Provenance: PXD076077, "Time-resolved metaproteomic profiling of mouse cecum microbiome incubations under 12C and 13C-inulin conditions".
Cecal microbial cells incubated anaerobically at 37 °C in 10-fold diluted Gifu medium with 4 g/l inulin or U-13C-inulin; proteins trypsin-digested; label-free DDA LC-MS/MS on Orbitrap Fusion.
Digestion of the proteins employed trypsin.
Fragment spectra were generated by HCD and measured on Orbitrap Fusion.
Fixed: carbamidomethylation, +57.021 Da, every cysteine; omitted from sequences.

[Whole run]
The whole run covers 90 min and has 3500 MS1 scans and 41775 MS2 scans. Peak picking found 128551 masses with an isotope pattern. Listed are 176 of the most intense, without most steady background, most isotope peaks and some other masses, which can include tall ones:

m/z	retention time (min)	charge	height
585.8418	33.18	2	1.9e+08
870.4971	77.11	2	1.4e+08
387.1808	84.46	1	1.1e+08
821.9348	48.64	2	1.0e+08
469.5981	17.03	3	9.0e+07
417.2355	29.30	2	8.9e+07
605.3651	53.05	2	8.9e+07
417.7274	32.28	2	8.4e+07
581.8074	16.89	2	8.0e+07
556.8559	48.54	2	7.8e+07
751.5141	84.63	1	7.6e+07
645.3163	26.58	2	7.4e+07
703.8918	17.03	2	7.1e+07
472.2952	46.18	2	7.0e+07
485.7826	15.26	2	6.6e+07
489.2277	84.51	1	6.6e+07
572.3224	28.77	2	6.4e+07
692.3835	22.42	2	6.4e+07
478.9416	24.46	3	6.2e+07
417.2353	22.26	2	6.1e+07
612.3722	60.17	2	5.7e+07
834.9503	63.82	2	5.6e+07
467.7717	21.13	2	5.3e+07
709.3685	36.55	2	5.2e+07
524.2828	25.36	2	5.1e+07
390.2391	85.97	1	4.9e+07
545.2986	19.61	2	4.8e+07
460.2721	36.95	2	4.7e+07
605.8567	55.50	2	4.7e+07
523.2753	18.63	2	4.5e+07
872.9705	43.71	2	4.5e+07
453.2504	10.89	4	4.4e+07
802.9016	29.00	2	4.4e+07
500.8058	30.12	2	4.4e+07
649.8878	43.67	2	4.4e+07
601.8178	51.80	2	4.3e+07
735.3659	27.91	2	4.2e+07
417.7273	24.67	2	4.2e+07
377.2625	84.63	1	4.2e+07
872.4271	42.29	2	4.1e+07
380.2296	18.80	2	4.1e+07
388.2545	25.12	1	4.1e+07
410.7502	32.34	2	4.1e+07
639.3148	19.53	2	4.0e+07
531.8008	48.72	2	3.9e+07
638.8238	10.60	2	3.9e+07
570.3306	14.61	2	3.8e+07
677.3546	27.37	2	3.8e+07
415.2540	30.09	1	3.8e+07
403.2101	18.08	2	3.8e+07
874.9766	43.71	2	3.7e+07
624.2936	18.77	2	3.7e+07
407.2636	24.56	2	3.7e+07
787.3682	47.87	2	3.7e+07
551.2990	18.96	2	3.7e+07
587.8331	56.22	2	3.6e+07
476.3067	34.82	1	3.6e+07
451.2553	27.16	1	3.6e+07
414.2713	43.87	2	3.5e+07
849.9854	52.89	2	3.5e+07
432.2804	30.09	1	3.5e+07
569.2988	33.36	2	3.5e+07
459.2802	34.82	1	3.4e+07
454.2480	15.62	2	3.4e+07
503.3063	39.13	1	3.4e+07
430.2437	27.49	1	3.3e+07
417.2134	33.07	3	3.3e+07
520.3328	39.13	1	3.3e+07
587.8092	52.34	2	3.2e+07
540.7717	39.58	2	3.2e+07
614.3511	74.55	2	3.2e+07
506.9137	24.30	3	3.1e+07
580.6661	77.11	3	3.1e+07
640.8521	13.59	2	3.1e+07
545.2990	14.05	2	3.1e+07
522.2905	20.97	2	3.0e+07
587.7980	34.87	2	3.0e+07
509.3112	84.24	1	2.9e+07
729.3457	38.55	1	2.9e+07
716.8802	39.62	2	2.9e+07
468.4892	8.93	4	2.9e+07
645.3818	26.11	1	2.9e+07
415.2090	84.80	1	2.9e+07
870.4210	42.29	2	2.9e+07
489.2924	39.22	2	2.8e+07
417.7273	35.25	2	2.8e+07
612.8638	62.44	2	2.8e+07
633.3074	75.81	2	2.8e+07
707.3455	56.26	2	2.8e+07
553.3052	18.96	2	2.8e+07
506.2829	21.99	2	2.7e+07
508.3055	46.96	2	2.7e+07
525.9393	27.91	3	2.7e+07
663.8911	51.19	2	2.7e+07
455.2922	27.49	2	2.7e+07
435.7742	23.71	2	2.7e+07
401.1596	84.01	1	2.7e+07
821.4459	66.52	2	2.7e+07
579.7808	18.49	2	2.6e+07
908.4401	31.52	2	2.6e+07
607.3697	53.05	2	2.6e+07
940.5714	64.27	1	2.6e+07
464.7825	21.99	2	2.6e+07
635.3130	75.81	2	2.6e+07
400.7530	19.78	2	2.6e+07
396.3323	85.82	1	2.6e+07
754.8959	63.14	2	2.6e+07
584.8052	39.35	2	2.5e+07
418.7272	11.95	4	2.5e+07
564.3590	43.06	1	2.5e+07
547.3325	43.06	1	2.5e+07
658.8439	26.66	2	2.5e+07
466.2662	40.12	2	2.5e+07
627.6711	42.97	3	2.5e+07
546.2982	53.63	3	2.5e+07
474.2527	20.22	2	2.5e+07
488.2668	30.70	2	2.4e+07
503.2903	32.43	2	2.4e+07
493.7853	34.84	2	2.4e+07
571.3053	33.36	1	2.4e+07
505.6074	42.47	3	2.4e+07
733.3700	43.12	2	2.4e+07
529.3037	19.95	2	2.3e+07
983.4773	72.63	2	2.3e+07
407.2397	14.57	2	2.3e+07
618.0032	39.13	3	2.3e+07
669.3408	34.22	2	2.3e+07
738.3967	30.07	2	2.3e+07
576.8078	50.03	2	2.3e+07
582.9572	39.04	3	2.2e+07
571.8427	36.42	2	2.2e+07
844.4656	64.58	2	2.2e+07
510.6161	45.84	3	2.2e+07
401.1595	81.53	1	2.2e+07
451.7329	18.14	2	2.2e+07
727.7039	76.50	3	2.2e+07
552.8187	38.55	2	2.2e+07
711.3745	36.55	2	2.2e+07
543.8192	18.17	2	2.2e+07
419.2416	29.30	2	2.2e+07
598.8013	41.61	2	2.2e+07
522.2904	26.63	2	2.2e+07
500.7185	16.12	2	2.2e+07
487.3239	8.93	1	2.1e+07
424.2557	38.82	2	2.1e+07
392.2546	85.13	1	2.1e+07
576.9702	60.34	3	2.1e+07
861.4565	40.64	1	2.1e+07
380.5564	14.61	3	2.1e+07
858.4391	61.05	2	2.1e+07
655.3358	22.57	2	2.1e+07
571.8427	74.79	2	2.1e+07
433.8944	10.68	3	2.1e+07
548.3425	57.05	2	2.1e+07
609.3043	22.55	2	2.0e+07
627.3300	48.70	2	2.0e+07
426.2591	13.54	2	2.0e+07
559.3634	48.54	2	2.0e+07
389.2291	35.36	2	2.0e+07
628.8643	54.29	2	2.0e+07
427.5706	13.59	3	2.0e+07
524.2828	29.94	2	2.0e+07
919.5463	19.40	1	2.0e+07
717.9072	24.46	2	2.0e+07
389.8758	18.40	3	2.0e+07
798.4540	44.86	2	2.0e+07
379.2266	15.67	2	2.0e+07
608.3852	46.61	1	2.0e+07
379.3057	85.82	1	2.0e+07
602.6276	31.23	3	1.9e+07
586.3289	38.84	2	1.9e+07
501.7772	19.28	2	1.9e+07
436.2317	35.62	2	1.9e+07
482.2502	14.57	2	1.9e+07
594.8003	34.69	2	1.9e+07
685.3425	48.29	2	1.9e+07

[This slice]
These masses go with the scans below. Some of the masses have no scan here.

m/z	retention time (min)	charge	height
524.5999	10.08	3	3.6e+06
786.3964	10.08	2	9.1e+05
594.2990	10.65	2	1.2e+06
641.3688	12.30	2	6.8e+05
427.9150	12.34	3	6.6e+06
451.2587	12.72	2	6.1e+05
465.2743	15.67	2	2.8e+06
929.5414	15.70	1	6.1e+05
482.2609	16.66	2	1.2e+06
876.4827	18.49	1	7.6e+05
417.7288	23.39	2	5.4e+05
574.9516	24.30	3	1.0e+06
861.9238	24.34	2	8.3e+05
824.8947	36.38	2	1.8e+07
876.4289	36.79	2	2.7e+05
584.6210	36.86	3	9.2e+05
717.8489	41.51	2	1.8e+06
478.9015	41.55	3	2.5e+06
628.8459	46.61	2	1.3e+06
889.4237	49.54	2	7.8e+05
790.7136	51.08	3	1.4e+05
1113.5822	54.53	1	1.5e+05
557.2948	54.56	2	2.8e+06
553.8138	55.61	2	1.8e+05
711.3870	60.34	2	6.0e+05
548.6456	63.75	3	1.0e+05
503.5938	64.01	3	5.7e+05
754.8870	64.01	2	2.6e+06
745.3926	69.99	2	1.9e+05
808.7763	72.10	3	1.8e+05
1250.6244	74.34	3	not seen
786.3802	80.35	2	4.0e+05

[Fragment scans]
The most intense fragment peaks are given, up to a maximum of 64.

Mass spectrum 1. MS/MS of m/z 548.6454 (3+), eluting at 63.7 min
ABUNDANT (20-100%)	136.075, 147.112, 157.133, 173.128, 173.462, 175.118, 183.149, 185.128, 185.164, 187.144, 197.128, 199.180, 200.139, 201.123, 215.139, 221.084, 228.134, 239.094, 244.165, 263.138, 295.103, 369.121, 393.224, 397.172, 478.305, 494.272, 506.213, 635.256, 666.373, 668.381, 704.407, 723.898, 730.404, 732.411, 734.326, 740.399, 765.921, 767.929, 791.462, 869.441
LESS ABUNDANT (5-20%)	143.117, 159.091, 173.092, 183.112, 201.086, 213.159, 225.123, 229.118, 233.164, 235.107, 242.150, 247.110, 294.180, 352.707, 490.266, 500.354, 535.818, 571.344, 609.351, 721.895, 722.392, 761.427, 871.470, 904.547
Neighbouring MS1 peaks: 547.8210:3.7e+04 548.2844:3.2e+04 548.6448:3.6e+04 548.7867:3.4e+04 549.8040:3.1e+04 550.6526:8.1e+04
Top hit: LAQNFDALRDVILR
ID confidence: confident, 99%
Competing matches: none
Fragment annotation:
y(1) 175.118
y(4) 500.354
y(8)^2 478.305
y(9)^2 535.818
y(10)^2 609.351
y(11)^2 666.373
y(12)^2 730.404
y(13)^2 765.921
b(2) 185.128
y(12)-NH3^2 721.895
a(2) 157.133
y(12)-NH3^2 13C 722.392

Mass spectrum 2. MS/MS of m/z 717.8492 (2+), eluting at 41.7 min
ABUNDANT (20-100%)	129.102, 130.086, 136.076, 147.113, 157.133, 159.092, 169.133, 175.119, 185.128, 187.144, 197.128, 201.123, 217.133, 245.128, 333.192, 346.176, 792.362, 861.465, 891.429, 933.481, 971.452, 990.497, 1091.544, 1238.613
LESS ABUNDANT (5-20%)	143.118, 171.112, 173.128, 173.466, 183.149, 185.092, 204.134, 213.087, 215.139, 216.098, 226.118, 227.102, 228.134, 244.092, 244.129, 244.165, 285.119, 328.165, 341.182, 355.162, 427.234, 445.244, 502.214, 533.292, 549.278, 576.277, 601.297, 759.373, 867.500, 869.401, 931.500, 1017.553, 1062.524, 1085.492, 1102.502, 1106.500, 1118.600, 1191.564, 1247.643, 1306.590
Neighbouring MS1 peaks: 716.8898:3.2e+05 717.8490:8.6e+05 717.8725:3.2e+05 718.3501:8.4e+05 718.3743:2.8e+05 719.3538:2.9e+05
Top hit: KDEEPFLNEWK
ID confidence: confident, 99%
Competing matches: none
Fragment annotation:
y(1) 147.113
y(2) 333.192
y(4) 576.277
y(7) 933.481
y(8) 1062.524
y(9) 1191.564
y(10) 1306.590
b(2) 244.129
b(4) 502.214
b(9) 1102.502
y(1)-H2O 129.102
y(1)-NH3 130.086
b(2)-H2O 226.118
b(2)-NH3 227.102
b(3)-H2O 355.162
internal PFLNE 601.297
immonium W 159.092

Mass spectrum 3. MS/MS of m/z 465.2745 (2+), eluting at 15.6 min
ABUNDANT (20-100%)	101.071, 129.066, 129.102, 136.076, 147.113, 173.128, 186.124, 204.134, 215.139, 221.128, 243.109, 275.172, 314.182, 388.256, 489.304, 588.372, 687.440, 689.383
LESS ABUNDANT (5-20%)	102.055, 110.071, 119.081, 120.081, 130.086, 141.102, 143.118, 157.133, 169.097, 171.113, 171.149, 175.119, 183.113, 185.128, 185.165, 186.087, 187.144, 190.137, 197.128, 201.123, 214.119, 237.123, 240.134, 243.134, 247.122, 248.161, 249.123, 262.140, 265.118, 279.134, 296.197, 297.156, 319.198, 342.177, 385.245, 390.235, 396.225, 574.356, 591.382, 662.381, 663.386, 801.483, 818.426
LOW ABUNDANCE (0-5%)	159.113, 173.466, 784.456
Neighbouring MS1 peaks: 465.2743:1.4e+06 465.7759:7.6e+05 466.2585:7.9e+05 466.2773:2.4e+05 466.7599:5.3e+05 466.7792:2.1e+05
Top hit: GANVVTIAGK
ID confidence: confident, 99%
Competing matches: none
Fragment annotation:
y(1) 147.113
y(2) 204.134
y(3) 275.172
y(4) 388.256
y(5) 489.304
y(6) 588.372
y(7) 687.440
y(8) 801.483
b(2) 129.066
b(3) 243.109
b(4) 342.177
y(1)-H2O 129.102
y(1)-NH3 130.086
y(2)-H2O 186.124
y(8)-NH3 784.456
a(2) 101.071
a(4) 314.182
internal IA-CO 157.133
internal VT-CO 173.128
internal VT-H2O 183.113
internal IA 185.128
internal AN 186.087
internal TI-CO 187.144
internal TI-H2O 197.128
internal VT 201.123
internal NV 214.119
internal TI 215.139
internal VTIA 385.245

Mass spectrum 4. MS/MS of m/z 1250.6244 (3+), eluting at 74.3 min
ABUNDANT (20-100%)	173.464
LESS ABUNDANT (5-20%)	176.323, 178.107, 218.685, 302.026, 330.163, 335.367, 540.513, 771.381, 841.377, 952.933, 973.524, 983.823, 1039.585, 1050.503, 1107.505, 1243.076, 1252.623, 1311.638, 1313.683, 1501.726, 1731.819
Top hit: no confident match

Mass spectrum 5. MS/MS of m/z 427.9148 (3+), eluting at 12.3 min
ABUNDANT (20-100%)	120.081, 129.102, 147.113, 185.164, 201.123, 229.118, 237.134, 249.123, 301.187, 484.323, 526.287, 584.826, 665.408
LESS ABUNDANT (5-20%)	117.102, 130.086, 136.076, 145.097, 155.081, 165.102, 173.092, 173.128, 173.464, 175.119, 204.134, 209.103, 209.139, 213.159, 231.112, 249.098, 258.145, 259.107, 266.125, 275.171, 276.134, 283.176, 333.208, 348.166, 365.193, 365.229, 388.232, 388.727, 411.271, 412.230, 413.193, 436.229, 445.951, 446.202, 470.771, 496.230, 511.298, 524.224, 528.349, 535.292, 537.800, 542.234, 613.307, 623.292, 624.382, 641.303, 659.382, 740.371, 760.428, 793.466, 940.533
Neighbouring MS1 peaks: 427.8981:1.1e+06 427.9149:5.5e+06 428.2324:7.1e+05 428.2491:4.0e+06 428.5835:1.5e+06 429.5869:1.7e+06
Top hit: IVEFQHVKPGK
ID confidence: confident, 98%
Competing matches: none
Fragment annotation:
y(1) 147.113
y(2) 204.134
y(3) 301.187
y(5) 528.349
y(6) 665.408
y(6)^2 333.208
y(7) 793.466
y(8) 940.533
y(8)^2 470.771
y(9)^2 535.292
y(10)^2 584.826
b(2) 213.159
y(1)-H2O 129.102
y(1)-NH3 130.086
y(3)-H2O 283.176
y(4)-H2O 411.271
y(7)-NH3^2 388.727
y(9)-H2O^2 526.287
a(2) 185.164
internal PG 155.081
internal VE-CO 201.123
internal HV-CO 209.139
internal VE 229.118
internal HV 237.134
internal QH 266.125
internal FQ 276.134
internal QHV 365.193
internal HVK 365.229
internal FQH 413.193
internal EFQH 542.234
immonium F 120.081

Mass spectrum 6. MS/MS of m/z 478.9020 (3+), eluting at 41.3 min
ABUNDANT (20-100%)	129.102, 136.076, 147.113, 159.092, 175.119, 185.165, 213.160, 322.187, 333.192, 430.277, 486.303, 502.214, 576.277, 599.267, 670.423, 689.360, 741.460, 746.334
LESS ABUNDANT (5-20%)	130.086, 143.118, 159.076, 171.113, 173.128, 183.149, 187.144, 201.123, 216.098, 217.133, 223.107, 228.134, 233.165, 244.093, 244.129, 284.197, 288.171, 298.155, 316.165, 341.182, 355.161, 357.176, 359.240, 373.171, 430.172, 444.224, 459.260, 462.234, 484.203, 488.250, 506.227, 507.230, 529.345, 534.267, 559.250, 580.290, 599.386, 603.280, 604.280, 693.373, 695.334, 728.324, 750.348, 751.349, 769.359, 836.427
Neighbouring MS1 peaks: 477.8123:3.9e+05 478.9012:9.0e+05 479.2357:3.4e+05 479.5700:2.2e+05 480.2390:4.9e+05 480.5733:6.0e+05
Same neutral mass as scan 2, at another charge and at about the same time. Shared peaks include that scan's b(2), b(4), y(1), y(2) and y(4).
Top hit: KDEEPFLNEWK
ID confidence: confident, 99%
Competing matches: none
Fragment annotation:
y(1) 147.113
y(2) 333.192
y(3) 462.234
y(4) 576.277
y(5) 689.360
y(6) 836.427
b(2) 244.129
b(3) 373.171
b(4) 502.214
b(5) 599.267
b(6) 746.334
y(1)-H2O 129.102
y(1)-NH3 130.086
y(2)-NH3 316.165
y(3)-H2O 444.224
y(3)-NH3^2 223.107
y(4)-NH3 559.250
b(3)-H2O 355.161
b(4)-H2O 484.203
b(6)-H2O 728.324
internal LNE 357.176
internal NEW 430.172
immonium W 159.092

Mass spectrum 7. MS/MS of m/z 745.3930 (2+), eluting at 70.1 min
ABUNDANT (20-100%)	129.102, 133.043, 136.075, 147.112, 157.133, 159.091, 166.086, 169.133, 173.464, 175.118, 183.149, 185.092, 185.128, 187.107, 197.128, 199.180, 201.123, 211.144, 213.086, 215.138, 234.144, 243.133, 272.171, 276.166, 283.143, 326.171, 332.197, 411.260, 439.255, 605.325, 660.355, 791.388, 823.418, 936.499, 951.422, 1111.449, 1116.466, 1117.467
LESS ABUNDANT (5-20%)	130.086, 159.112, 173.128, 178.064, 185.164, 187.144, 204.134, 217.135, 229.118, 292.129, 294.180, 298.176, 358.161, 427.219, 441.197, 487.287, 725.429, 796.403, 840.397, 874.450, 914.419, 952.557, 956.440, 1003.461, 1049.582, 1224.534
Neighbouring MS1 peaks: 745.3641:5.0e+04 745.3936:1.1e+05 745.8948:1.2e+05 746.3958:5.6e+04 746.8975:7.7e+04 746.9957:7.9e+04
Top hit: DLPDILYPTLDSK
ID confidence: confident, 99%
Competing matches: none
Fragment annotation:
y(1) 147.112
y(2) 234.144
y(6) 660.355
y(7) 823.418
y(8) 936.499
y(9) 1049.582
b(2) 229.118
b(3) 326.171
b(4) 441.197
y(1)-H2O 129.102
y(1)-NH3 130.086
a(2) 201.123
a(3) 298.176
internal PTLD 427.219
internal LPDI 439.255
internal ILYP 487.287
immonium Y 136.075

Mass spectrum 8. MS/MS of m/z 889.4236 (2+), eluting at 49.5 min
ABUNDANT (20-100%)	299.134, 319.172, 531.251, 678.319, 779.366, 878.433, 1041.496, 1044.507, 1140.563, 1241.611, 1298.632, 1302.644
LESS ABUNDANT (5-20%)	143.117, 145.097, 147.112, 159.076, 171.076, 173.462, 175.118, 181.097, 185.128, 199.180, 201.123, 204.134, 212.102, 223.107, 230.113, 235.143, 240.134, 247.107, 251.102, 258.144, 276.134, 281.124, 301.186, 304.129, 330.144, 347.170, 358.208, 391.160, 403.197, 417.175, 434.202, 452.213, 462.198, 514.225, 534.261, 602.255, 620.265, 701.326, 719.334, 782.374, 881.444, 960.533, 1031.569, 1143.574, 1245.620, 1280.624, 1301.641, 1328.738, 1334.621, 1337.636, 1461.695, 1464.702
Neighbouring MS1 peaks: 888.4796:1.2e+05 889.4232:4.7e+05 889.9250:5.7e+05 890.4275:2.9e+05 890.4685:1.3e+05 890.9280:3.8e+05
Top hit: AGTSYGTVYVTFPDGSR
ID confidence: confident, 99%
Competing matches: none
Fragment annotation:
y(1) 175.118
y(3) 319.172
y(4) 434.202
y(5) 531.251
y(6) 678.319
y(7) 779.366
y(8) 878.433
y(9) 1041.496
y(10) 1140.563
y(11) 1241.611
y(12) 1298.632
y(13) 1461.695
b(3) 230.113
y(4)-NH3 417.175
y(5)-NH3 514.225
y(12)-H2O 1280.624
b(3)-H2O 212.102
b(4)-H2O 299.134
b(5)-H2O 462.198
b(7)-H2O 620.265
b(8)-H2O 719.334
internal GT 159.076
internal TV 201.123
internal SY-CO 223.107
internal GTV-H2O 240.134
internal SY 251.102
internal GTV 258.144

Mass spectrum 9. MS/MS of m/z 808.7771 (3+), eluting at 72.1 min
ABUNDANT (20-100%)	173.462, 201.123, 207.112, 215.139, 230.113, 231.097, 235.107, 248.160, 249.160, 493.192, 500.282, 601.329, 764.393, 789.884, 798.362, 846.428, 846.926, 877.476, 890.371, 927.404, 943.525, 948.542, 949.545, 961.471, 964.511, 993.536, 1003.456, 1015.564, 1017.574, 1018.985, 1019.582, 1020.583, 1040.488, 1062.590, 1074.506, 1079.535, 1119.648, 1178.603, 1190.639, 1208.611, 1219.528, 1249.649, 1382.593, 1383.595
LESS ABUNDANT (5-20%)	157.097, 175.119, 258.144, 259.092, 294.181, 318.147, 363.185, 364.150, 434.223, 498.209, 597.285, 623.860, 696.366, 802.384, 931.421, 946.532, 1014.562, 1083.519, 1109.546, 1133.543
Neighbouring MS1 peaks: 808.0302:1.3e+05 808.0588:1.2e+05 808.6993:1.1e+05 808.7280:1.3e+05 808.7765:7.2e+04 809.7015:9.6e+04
Top hit: NKNPELPIGVIAVDSIYTPVER
ID confidence: confident, 99%
Competing matches: none
Fragment annotation:
y(1) 175.119
y(4) 500.282
y(5) 601.329
y(6) 764.393
y(7) 877.476
y(8) 964.511
y(9) 1079.535
y(10) 1178.603
y(11) 1249.649
b(6) 696.366
b(10) 1062.590
b(12)^2 623.860

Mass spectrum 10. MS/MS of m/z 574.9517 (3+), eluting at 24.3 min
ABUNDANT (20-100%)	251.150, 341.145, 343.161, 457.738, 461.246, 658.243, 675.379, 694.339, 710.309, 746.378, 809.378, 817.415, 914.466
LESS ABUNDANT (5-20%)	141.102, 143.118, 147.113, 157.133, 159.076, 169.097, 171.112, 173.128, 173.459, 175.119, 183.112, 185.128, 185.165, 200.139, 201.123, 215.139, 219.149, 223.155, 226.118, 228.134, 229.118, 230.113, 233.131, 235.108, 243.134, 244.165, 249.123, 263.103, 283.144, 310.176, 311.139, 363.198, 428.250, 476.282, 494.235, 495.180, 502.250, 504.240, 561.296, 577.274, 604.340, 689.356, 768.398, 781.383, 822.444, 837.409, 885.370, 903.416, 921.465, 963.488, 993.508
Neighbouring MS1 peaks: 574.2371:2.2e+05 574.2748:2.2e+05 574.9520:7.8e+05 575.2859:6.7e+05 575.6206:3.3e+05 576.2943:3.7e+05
Top hit: HIGADTDVPAGDIGTGAR
ID confidence: confident, 99%
Competing matches: none
Fragment annotation:
y(1) 175.119
y(5) 461.246
y(7) 689.356
y(8) 746.378
y(9) 817.415
y(10) 914.466
y(10)^2 457.738
b(2) 251.150
b(5) 494.235
b(7) 710.309
b(8) 809.378
b(6)-H2O 577.274
a(2) 223.155
a(8) 781.383
internal PA-CO 141.102
internal IG-CO 143.118
internal GT 159.076
internal PA 169.097
internal IG 171.112
internal DI-CO 201.123
internal PAG 226.118
internal DI 229.118
internal TGA 230.113
internal PAGD 341.145
internal GDIG 343.161

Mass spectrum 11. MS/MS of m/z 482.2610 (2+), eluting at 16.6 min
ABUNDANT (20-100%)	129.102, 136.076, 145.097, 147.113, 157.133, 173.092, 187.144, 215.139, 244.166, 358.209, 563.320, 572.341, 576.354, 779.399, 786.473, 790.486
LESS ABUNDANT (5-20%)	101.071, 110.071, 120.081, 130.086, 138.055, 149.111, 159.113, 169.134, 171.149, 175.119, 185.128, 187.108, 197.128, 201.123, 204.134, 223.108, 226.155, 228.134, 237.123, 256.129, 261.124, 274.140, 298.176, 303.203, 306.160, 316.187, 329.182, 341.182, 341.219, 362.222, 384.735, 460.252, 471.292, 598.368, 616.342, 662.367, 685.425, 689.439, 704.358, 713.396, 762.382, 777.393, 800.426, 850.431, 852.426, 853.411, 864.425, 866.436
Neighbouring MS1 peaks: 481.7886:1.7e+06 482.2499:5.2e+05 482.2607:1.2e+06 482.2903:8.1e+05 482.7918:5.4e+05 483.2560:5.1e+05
Top hit: IATDPYVGK
ID confidence: fairly confident, 90%
Competing matches: none
Fragment annotation:
y(1) 147.113
y(2) 204.134
y(3) 303.203
y(5) 563.320
y(7) 779.399
y(8) 850.431
b(2) 185.128
y(1)-H2O 129.102
y(1)-NH3 130.086
y(2)-NH3 187.108
a(2) 157.133
immonium Y 136.076

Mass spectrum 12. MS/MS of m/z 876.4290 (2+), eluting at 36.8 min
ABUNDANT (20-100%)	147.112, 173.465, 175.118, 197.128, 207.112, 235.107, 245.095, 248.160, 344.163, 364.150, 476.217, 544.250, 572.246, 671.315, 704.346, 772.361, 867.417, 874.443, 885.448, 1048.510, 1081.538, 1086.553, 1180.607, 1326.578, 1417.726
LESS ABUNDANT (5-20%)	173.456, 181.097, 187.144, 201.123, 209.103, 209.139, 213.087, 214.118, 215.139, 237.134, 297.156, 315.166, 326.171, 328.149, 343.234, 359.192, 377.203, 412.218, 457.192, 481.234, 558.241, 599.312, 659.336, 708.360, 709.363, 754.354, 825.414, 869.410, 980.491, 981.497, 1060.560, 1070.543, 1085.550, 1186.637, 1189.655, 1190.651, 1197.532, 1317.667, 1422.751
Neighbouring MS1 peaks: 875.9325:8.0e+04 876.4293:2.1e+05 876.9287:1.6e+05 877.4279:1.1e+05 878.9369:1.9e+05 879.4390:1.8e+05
Top hit: SFEAHVTLYPTEETK
ID confidence: confident, 99%
Competing matches: none
Fragment annotation:
y(1) 147.112
y(2) 248.160
y(3) 377.203
y(6) 704.346
y(8) 980.491
y(9) 1081.538
y(10) 1180.607
y(11) 1317.667
y(11)^2 659.336
b(2) 235.107
b(3) 364.150
b(5) 572.246
b(6) 671.315
b(7) 772.361
b(8) 885.448
b(9) 1048.510
y(3)-H2O 359.192
b(7)-H2O 754.354
a(2) 207.112
a(5) 544.250
internal TL-CO 187.144
internal TL-H2O 197.128
internal VT 201.123
internal AH 209.103
internal HV-CO 209.139
internal TL 215.139
internal HV 237.134
internal PTE 328.149
internal PTEE 457.192
internal PTEET 558.241
y(8) 13C 981.497

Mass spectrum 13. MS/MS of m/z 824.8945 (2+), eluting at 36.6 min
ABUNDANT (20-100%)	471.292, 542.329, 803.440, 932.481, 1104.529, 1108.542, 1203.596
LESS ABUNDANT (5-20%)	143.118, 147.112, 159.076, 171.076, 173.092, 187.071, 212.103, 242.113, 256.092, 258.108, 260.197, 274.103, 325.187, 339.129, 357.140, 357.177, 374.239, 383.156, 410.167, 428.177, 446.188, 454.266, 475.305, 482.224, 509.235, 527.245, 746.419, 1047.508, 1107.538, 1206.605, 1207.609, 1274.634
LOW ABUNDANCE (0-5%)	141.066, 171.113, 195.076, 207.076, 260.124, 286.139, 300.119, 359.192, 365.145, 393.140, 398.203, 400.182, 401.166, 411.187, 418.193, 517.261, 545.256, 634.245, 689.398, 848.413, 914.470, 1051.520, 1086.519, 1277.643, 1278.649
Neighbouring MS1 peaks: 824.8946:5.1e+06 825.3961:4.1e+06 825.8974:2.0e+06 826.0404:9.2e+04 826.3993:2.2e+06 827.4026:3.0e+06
Top hit: GESTAVGDEGGFAPNLK
ID confidence: confident, 99%
Competing matches: none
Fragment annotation:
y(1) 147.112
y(2) 260.197
y(3) 374.239
y(4) 471.292
y(5) 542.329
y(6) 689.398
y(7) 746.419
y(8) 803.440
y(9) 932.481
y(10) 1047.508
y(11) 1104.529
y(12) 1203.596
y(13) 1274.634
b(2) 187.071
b(3) 274.103
b(5) 446.188
b(6) 545.256
y(4)-NH3 454.266
y(9)-H2O 914.470
y(11)-H2O 1086.519
b(3)-H2O 256.092
b(4)-H2O 357.140
b(5)-H2O 428.177
b(6)-H2O 527.245
a(2) 159.076
a(5) 418.193
a(6) 517.261
internal AV-CO 143.118
internal AV 171.113
internal TA 173.092
internal PN 212.103
internal STA-H2O 242.113
internal STA 260.124
internal PNL 325.187
internal STAV 359.192
internal VGDE 401.166

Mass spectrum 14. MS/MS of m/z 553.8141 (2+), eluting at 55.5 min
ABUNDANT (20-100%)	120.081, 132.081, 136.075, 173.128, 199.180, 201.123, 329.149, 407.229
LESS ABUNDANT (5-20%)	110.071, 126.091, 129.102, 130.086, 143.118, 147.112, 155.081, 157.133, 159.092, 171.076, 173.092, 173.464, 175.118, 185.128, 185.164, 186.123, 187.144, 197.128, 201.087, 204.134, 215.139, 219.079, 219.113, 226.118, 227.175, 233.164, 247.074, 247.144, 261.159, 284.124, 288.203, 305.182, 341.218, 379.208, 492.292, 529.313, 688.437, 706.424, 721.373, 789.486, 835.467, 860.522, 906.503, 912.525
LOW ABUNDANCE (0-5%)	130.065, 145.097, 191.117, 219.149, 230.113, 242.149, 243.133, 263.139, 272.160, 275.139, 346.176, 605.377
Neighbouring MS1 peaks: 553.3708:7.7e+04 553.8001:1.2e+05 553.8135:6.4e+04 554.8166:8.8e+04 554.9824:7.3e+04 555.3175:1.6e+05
Top hit: SIAETIIFGR
ID confidence: confident, 99%
Competing matches: none
Fragment annotation:
y(1) 175.118
y(3) 379.208
y(4) 492.292
y(5) 605.377
y(6) 706.424
y(7) 835.467
y(8) 906.503
b(2) 201.123
b(3) 272.160
a(2) 173.128
immonium F 120.081

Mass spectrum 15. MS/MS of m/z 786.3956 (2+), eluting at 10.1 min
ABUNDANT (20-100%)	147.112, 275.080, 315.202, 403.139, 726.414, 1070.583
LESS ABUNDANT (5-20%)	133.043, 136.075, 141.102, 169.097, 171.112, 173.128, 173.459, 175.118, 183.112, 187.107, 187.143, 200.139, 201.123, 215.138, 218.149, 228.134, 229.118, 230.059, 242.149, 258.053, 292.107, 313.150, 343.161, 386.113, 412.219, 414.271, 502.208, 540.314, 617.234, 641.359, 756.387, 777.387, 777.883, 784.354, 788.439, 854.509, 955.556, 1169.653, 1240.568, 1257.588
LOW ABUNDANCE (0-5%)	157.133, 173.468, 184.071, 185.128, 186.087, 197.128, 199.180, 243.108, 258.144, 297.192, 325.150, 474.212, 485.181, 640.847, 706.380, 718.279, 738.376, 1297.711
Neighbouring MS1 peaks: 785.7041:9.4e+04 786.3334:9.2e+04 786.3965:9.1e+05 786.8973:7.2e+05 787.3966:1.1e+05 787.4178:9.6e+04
Top hit: CNQVDTKPSQVPAK
ID confidence: confident, 99%
Competing matches: none
Fragment annotation:
y(1) 147.112
y(2) 218.149
y(3) 315.202
y(4) 414.271
y(7) 726.414
y(8) 854.509
y(9) 955.556
y(10) 1070.583
y(11) 1169.653
y(12) 1297.711
y(13)^2 706.380
b(2) 275.080
b(3) 403.139
b(4) 502.208
b(5) 617.234
b(6) 718.279
b(11) 1257.588
y(2)-H2O 200.139
y(2)-NH3 201.123
y(3)-H2O 297.192
y(12)-NH3^2 640.847
b(2)-NH3 258.053
b(3)-NH3 386.113
b(4)-NH3 485.181
b(11)-NH3 1240.568
a(1) 133.043
a(4) 474.212
p-H2O^2 777.387
p-NH3^2 777.883
internal PA-CO 141.102
internal PA 169.097
internal VP 197.128
internal QV 228.134
internal NQ 243.108
internal PSQ 313.150
internal QVD 343.161
internal PSQV 412.219

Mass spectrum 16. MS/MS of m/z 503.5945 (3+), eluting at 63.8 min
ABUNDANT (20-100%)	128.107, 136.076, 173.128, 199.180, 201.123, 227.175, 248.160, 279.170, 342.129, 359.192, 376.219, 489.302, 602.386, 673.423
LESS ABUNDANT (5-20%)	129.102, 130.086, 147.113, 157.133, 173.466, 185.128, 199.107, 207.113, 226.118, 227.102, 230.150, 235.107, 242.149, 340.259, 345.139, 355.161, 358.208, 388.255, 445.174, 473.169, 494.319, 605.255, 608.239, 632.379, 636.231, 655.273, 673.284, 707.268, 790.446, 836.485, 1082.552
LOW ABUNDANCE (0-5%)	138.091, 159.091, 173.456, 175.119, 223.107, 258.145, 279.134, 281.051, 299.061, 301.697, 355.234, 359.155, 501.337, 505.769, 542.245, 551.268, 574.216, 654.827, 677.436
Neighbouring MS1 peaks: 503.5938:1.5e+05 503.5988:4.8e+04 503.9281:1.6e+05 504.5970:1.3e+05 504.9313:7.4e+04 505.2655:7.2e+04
Top hit: VTPEDMYALIQTK
ID confidence: confident, 99%
Competing matches: none
Fragment annotation:
y(1) 147.113
y(2) 248.160
y(3) 376.219
y(4) 489.302
y(5) 602.386
y(5)^2 301.697
y(6) 673.423
y(7) 836.485
y(9) 1082.552
y(11)^2 654.827
b(2) 201.123
b(5) 542.245
b(6) 673.284
y(1)-H2O 129.102
y(1)-NH3 130.086
y(2)-H2O 230.150
y(3)-H2O 358.208
y(3)-NH3 359.192
b(6)-H2O 655.273
a(2) 173.128
internal AL-CO 157.133
internal AL 185.128
internal TP 199.107
internal LI-CO 199.180
internal YA-CO 207.113
internal PE 227.102
internal LI 227.175
internal YA 235.107
internal IQ 242.149
internal PED 342.129
internal LIQ 355.234
internal PEDM 473.169
internal PEDMY 636.231
internal PEDMYA 707.268
immonium Y 136.076

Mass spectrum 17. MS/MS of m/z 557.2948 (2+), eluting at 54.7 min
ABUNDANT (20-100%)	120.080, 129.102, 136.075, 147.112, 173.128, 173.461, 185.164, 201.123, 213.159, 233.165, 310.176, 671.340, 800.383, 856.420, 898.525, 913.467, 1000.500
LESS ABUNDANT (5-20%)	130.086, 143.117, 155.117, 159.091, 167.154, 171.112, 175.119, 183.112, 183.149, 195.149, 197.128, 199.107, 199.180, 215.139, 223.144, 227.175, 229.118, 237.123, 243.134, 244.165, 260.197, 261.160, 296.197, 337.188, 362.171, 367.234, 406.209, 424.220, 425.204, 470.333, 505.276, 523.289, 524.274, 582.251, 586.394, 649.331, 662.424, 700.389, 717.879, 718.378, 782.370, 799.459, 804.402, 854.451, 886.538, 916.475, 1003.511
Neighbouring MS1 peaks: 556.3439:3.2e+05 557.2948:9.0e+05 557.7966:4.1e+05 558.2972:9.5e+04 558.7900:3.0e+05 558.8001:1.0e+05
Top hit: LSLEFVDYK
ID confidence: confident, 99%
Competing matches: none
Fragment annotation:
y(1) 147.112
y(2) 310.176
y(3) 425.204
y(4) 524.274
y(5) 671.340
y(6) 800.383
y(7) 913.467
y(8) 1000.500
b(2) 201.123
y(1)-H2O 129.102
y(1)-NH3 130.086
y(6)-H2O 782.370
b(2)-H2O 183.112
b(3)-H2O 296.197
a(2) 173.128
internal LE-CO 215.139
internal LE 243.134
internal FVD 362.171
immonium F 120.080
immonium Y 136.075

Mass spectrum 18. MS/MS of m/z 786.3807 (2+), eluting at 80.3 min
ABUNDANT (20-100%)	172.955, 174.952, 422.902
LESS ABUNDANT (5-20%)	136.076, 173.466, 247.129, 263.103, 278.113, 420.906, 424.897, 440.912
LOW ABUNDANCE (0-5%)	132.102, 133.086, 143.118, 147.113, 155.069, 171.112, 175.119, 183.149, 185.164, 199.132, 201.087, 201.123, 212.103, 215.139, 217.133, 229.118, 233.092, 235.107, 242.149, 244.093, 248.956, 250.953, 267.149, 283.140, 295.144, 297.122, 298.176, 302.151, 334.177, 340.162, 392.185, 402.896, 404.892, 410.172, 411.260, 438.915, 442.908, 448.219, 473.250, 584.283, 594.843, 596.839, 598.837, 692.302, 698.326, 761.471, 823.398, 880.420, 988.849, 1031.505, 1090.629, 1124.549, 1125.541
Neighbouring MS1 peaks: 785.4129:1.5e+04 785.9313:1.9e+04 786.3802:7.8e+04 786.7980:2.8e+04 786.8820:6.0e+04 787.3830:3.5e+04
Top hit: VAYNPFGPGQFFDL
ID confidence: fairly confident, 90%
Competing matches: none
Fragment annotation:
y(1) 132.102
y(2) 247.129
y(7) 823.398
y(8) 880.420
y(10) 1124.549
b(2) 171.112
b(3) 334.177
b(4) 448.219
y(2)-H2O 229.118
a(2) 143.118
immonium Y 136.076

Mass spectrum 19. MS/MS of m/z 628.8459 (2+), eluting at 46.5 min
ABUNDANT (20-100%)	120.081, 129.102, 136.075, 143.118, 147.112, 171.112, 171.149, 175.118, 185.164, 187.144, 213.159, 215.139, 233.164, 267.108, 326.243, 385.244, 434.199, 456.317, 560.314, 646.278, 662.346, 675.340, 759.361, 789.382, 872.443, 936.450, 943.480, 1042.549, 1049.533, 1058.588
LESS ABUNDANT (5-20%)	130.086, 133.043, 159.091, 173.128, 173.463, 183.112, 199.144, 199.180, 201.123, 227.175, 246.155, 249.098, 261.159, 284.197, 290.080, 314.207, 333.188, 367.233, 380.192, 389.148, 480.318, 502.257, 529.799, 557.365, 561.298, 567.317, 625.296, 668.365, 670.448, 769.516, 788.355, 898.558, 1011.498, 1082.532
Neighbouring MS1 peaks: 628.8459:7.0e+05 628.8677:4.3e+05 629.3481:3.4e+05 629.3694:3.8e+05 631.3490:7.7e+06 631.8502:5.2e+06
Top hit: TIVALLPDSGDR
ID confidence: confident, 99%
Competing matches: none
Fragment annotation:
y(1) 175.118
y(4) 434.199
y(6) 646.278
y(7) 759.361
y(8) 872.443
y(9) 943.480
y(10) 1042.549
b(2) 215.139
b(3) 314.207
b(4) 385.244
b(4)-H2O 367.233
b(5)-H2O 480.318
a(2) 187.144
internal IVA 284.197
Likely co-fragmented peptide: VVCEVLTPLVK, charge 2, m/z 628.87; its peaks: y(1) 147.112, b(2) 199.144, y(4) 456.317, y(5) 557.365, y(6) 670.448, y(7) 769.516, y(8) 898.558, y(9) 1058.588

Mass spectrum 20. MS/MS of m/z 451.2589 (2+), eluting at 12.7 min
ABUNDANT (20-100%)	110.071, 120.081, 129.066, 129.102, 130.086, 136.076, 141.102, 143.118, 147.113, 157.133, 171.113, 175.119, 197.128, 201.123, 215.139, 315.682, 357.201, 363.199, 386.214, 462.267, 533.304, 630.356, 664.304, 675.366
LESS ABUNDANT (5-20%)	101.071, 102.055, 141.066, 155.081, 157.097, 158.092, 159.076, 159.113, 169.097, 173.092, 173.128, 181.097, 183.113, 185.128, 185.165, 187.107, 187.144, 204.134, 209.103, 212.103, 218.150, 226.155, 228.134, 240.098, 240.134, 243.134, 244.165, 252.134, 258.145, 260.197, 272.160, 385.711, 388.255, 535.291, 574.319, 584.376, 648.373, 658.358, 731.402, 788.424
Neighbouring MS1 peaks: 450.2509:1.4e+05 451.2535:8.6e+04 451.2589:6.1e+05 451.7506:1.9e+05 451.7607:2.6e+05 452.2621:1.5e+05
Top hit: LGTPAVTSR
ID confidence: tentative, 50%
Competing matches: IGTPAVTSR (tentative, 50%)
I/L variants: identical fragment masses.
Fragment annotation, assuming the first:
y(1) 175.119
y(3) 363.199
y(4) 462.267
y(5) 533.304
y(6) 630.356
y(6)^2 315.682
y(7) 731.402
y(8) 788.424
b(2) 171.113
b(3) 272.160
y(1)-NH3 158.092
y(7)-H2O^2 357.201
y(8)-H2O^2 385.711
a(2) 143.118
a(3) 244.165

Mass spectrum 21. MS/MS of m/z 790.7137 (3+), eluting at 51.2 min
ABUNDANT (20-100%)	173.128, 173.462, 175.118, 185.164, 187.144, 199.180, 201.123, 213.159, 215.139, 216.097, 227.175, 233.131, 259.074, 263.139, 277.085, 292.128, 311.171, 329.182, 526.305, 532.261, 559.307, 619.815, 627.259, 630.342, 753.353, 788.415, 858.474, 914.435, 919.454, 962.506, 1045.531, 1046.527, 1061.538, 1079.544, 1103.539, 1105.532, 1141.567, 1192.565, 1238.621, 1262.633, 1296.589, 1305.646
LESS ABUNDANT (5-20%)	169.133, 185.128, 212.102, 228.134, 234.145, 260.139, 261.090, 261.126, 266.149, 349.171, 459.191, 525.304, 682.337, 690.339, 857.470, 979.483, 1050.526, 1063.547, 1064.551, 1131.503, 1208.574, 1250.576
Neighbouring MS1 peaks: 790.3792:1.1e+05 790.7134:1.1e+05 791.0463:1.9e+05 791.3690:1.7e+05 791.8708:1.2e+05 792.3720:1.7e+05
Top hit: THADAGSLYNTPPAYGIYICGK picked at isotope +1
ID confidence: tentative, 50%
Competing matches: none
Fragment annotation:
y(10) 1141.567
y(11) 1238.621
y(11)^2 619.815
b(8) 753.353
b(11) 1131.503

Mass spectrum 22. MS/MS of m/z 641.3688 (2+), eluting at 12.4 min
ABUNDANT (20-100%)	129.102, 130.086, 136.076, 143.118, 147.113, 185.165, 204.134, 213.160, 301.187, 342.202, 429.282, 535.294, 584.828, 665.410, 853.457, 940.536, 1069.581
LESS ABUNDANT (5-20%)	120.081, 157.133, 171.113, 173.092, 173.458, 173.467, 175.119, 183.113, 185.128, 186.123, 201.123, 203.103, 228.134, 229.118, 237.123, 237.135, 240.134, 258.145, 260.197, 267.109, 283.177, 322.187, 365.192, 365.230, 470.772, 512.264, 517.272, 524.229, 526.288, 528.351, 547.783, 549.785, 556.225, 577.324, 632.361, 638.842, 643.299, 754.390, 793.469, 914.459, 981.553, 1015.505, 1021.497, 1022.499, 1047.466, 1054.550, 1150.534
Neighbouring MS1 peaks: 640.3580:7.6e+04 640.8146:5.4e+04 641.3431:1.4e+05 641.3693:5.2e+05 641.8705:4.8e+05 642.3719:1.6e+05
The same neutral mass as scan 5, in a different charge state and at about the same time. The peaks in common include that scan's y(3), y(5), y(6), y(7), y(8), y(8)^2, y(9)^2 and y(10)^2.
Top hit: IVEFQHVKPGK
ID confidence: confident, 98%
Competing matches: none
Fragment annotation:
y(1) 147.113
y(2) 204.134
y(3) 301.187
y(4) 429.282
y(5) 528.351
y(6) 665.410
y(7) 793.469
y(8) 940.536
y(8)^2 470.772
y(9) 1069.581
y(9)^2 535.294
y(10)^2 584.828
b(2) 213.160
b(3) 342.202
b(6) 754.390
b(7) 853.457
b(8) 981.553
y(1)-H2O 129.102
y(1)-NH3 130.086
y(2)-H2O 186.123
y(3)-H2O 283.177
y(9)-H2O^2 526.288
a(2) 185.165
p-H2O^2 632.361
internal VE-CO 201.123
internal VE 229.118
internal HV 237.135
internal QHV 365.192
internal HVK 365.230
internal FQHV 512.264
immonium F 120.081

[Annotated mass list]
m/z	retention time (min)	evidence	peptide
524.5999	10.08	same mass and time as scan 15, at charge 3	CNQVDTKPSQVPAK
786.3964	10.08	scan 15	CNQVDTKPSQVPAK
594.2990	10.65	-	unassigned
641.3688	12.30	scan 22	IVEFQHVKPGK
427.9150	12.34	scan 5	IVEFQHVKPGK
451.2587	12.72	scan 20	LGTPAVTSR (I or L uncertain)
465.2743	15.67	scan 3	GANVVTIAGK
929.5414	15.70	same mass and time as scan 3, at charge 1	GANVVTIAGK
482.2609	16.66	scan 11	IATDPYVGK
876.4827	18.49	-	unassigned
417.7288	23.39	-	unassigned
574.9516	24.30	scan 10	HIGADTDVPAGDIGTGAR
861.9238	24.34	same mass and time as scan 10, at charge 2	HIGADTDVPAGDIGTGAR
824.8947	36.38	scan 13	GESTAVGDEGGFAPNLK
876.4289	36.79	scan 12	SFEAHVTLYPTEETK
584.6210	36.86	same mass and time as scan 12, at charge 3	SFEAHVTLYPTEETK
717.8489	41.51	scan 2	KDEEPFLNEWK
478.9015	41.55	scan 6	KDEEPFLNEWK
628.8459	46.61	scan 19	TIVALLPDSGDR
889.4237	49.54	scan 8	AGTSYGTVYVTFPDGSR
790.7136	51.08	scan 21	THADAGSLYNTPPAYGIYICGK picked at isotope +1 (only a guess)
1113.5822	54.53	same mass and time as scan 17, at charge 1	LSLEFVDYK
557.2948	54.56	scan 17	LSLEFVDYK
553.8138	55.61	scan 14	SIAETIIFGR
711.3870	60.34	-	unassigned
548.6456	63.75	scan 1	LAQNFDALRDVILR
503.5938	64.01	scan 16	VTPEDMYALIQTK
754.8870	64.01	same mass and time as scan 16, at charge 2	VTPEDMYALIQTK
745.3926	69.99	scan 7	DLPDILYPTLDSK
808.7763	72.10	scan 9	NKNPELPIGVIAVDSIYTPVER
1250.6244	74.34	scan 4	unassigned
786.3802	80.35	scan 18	VAYNPFGPGQFFDL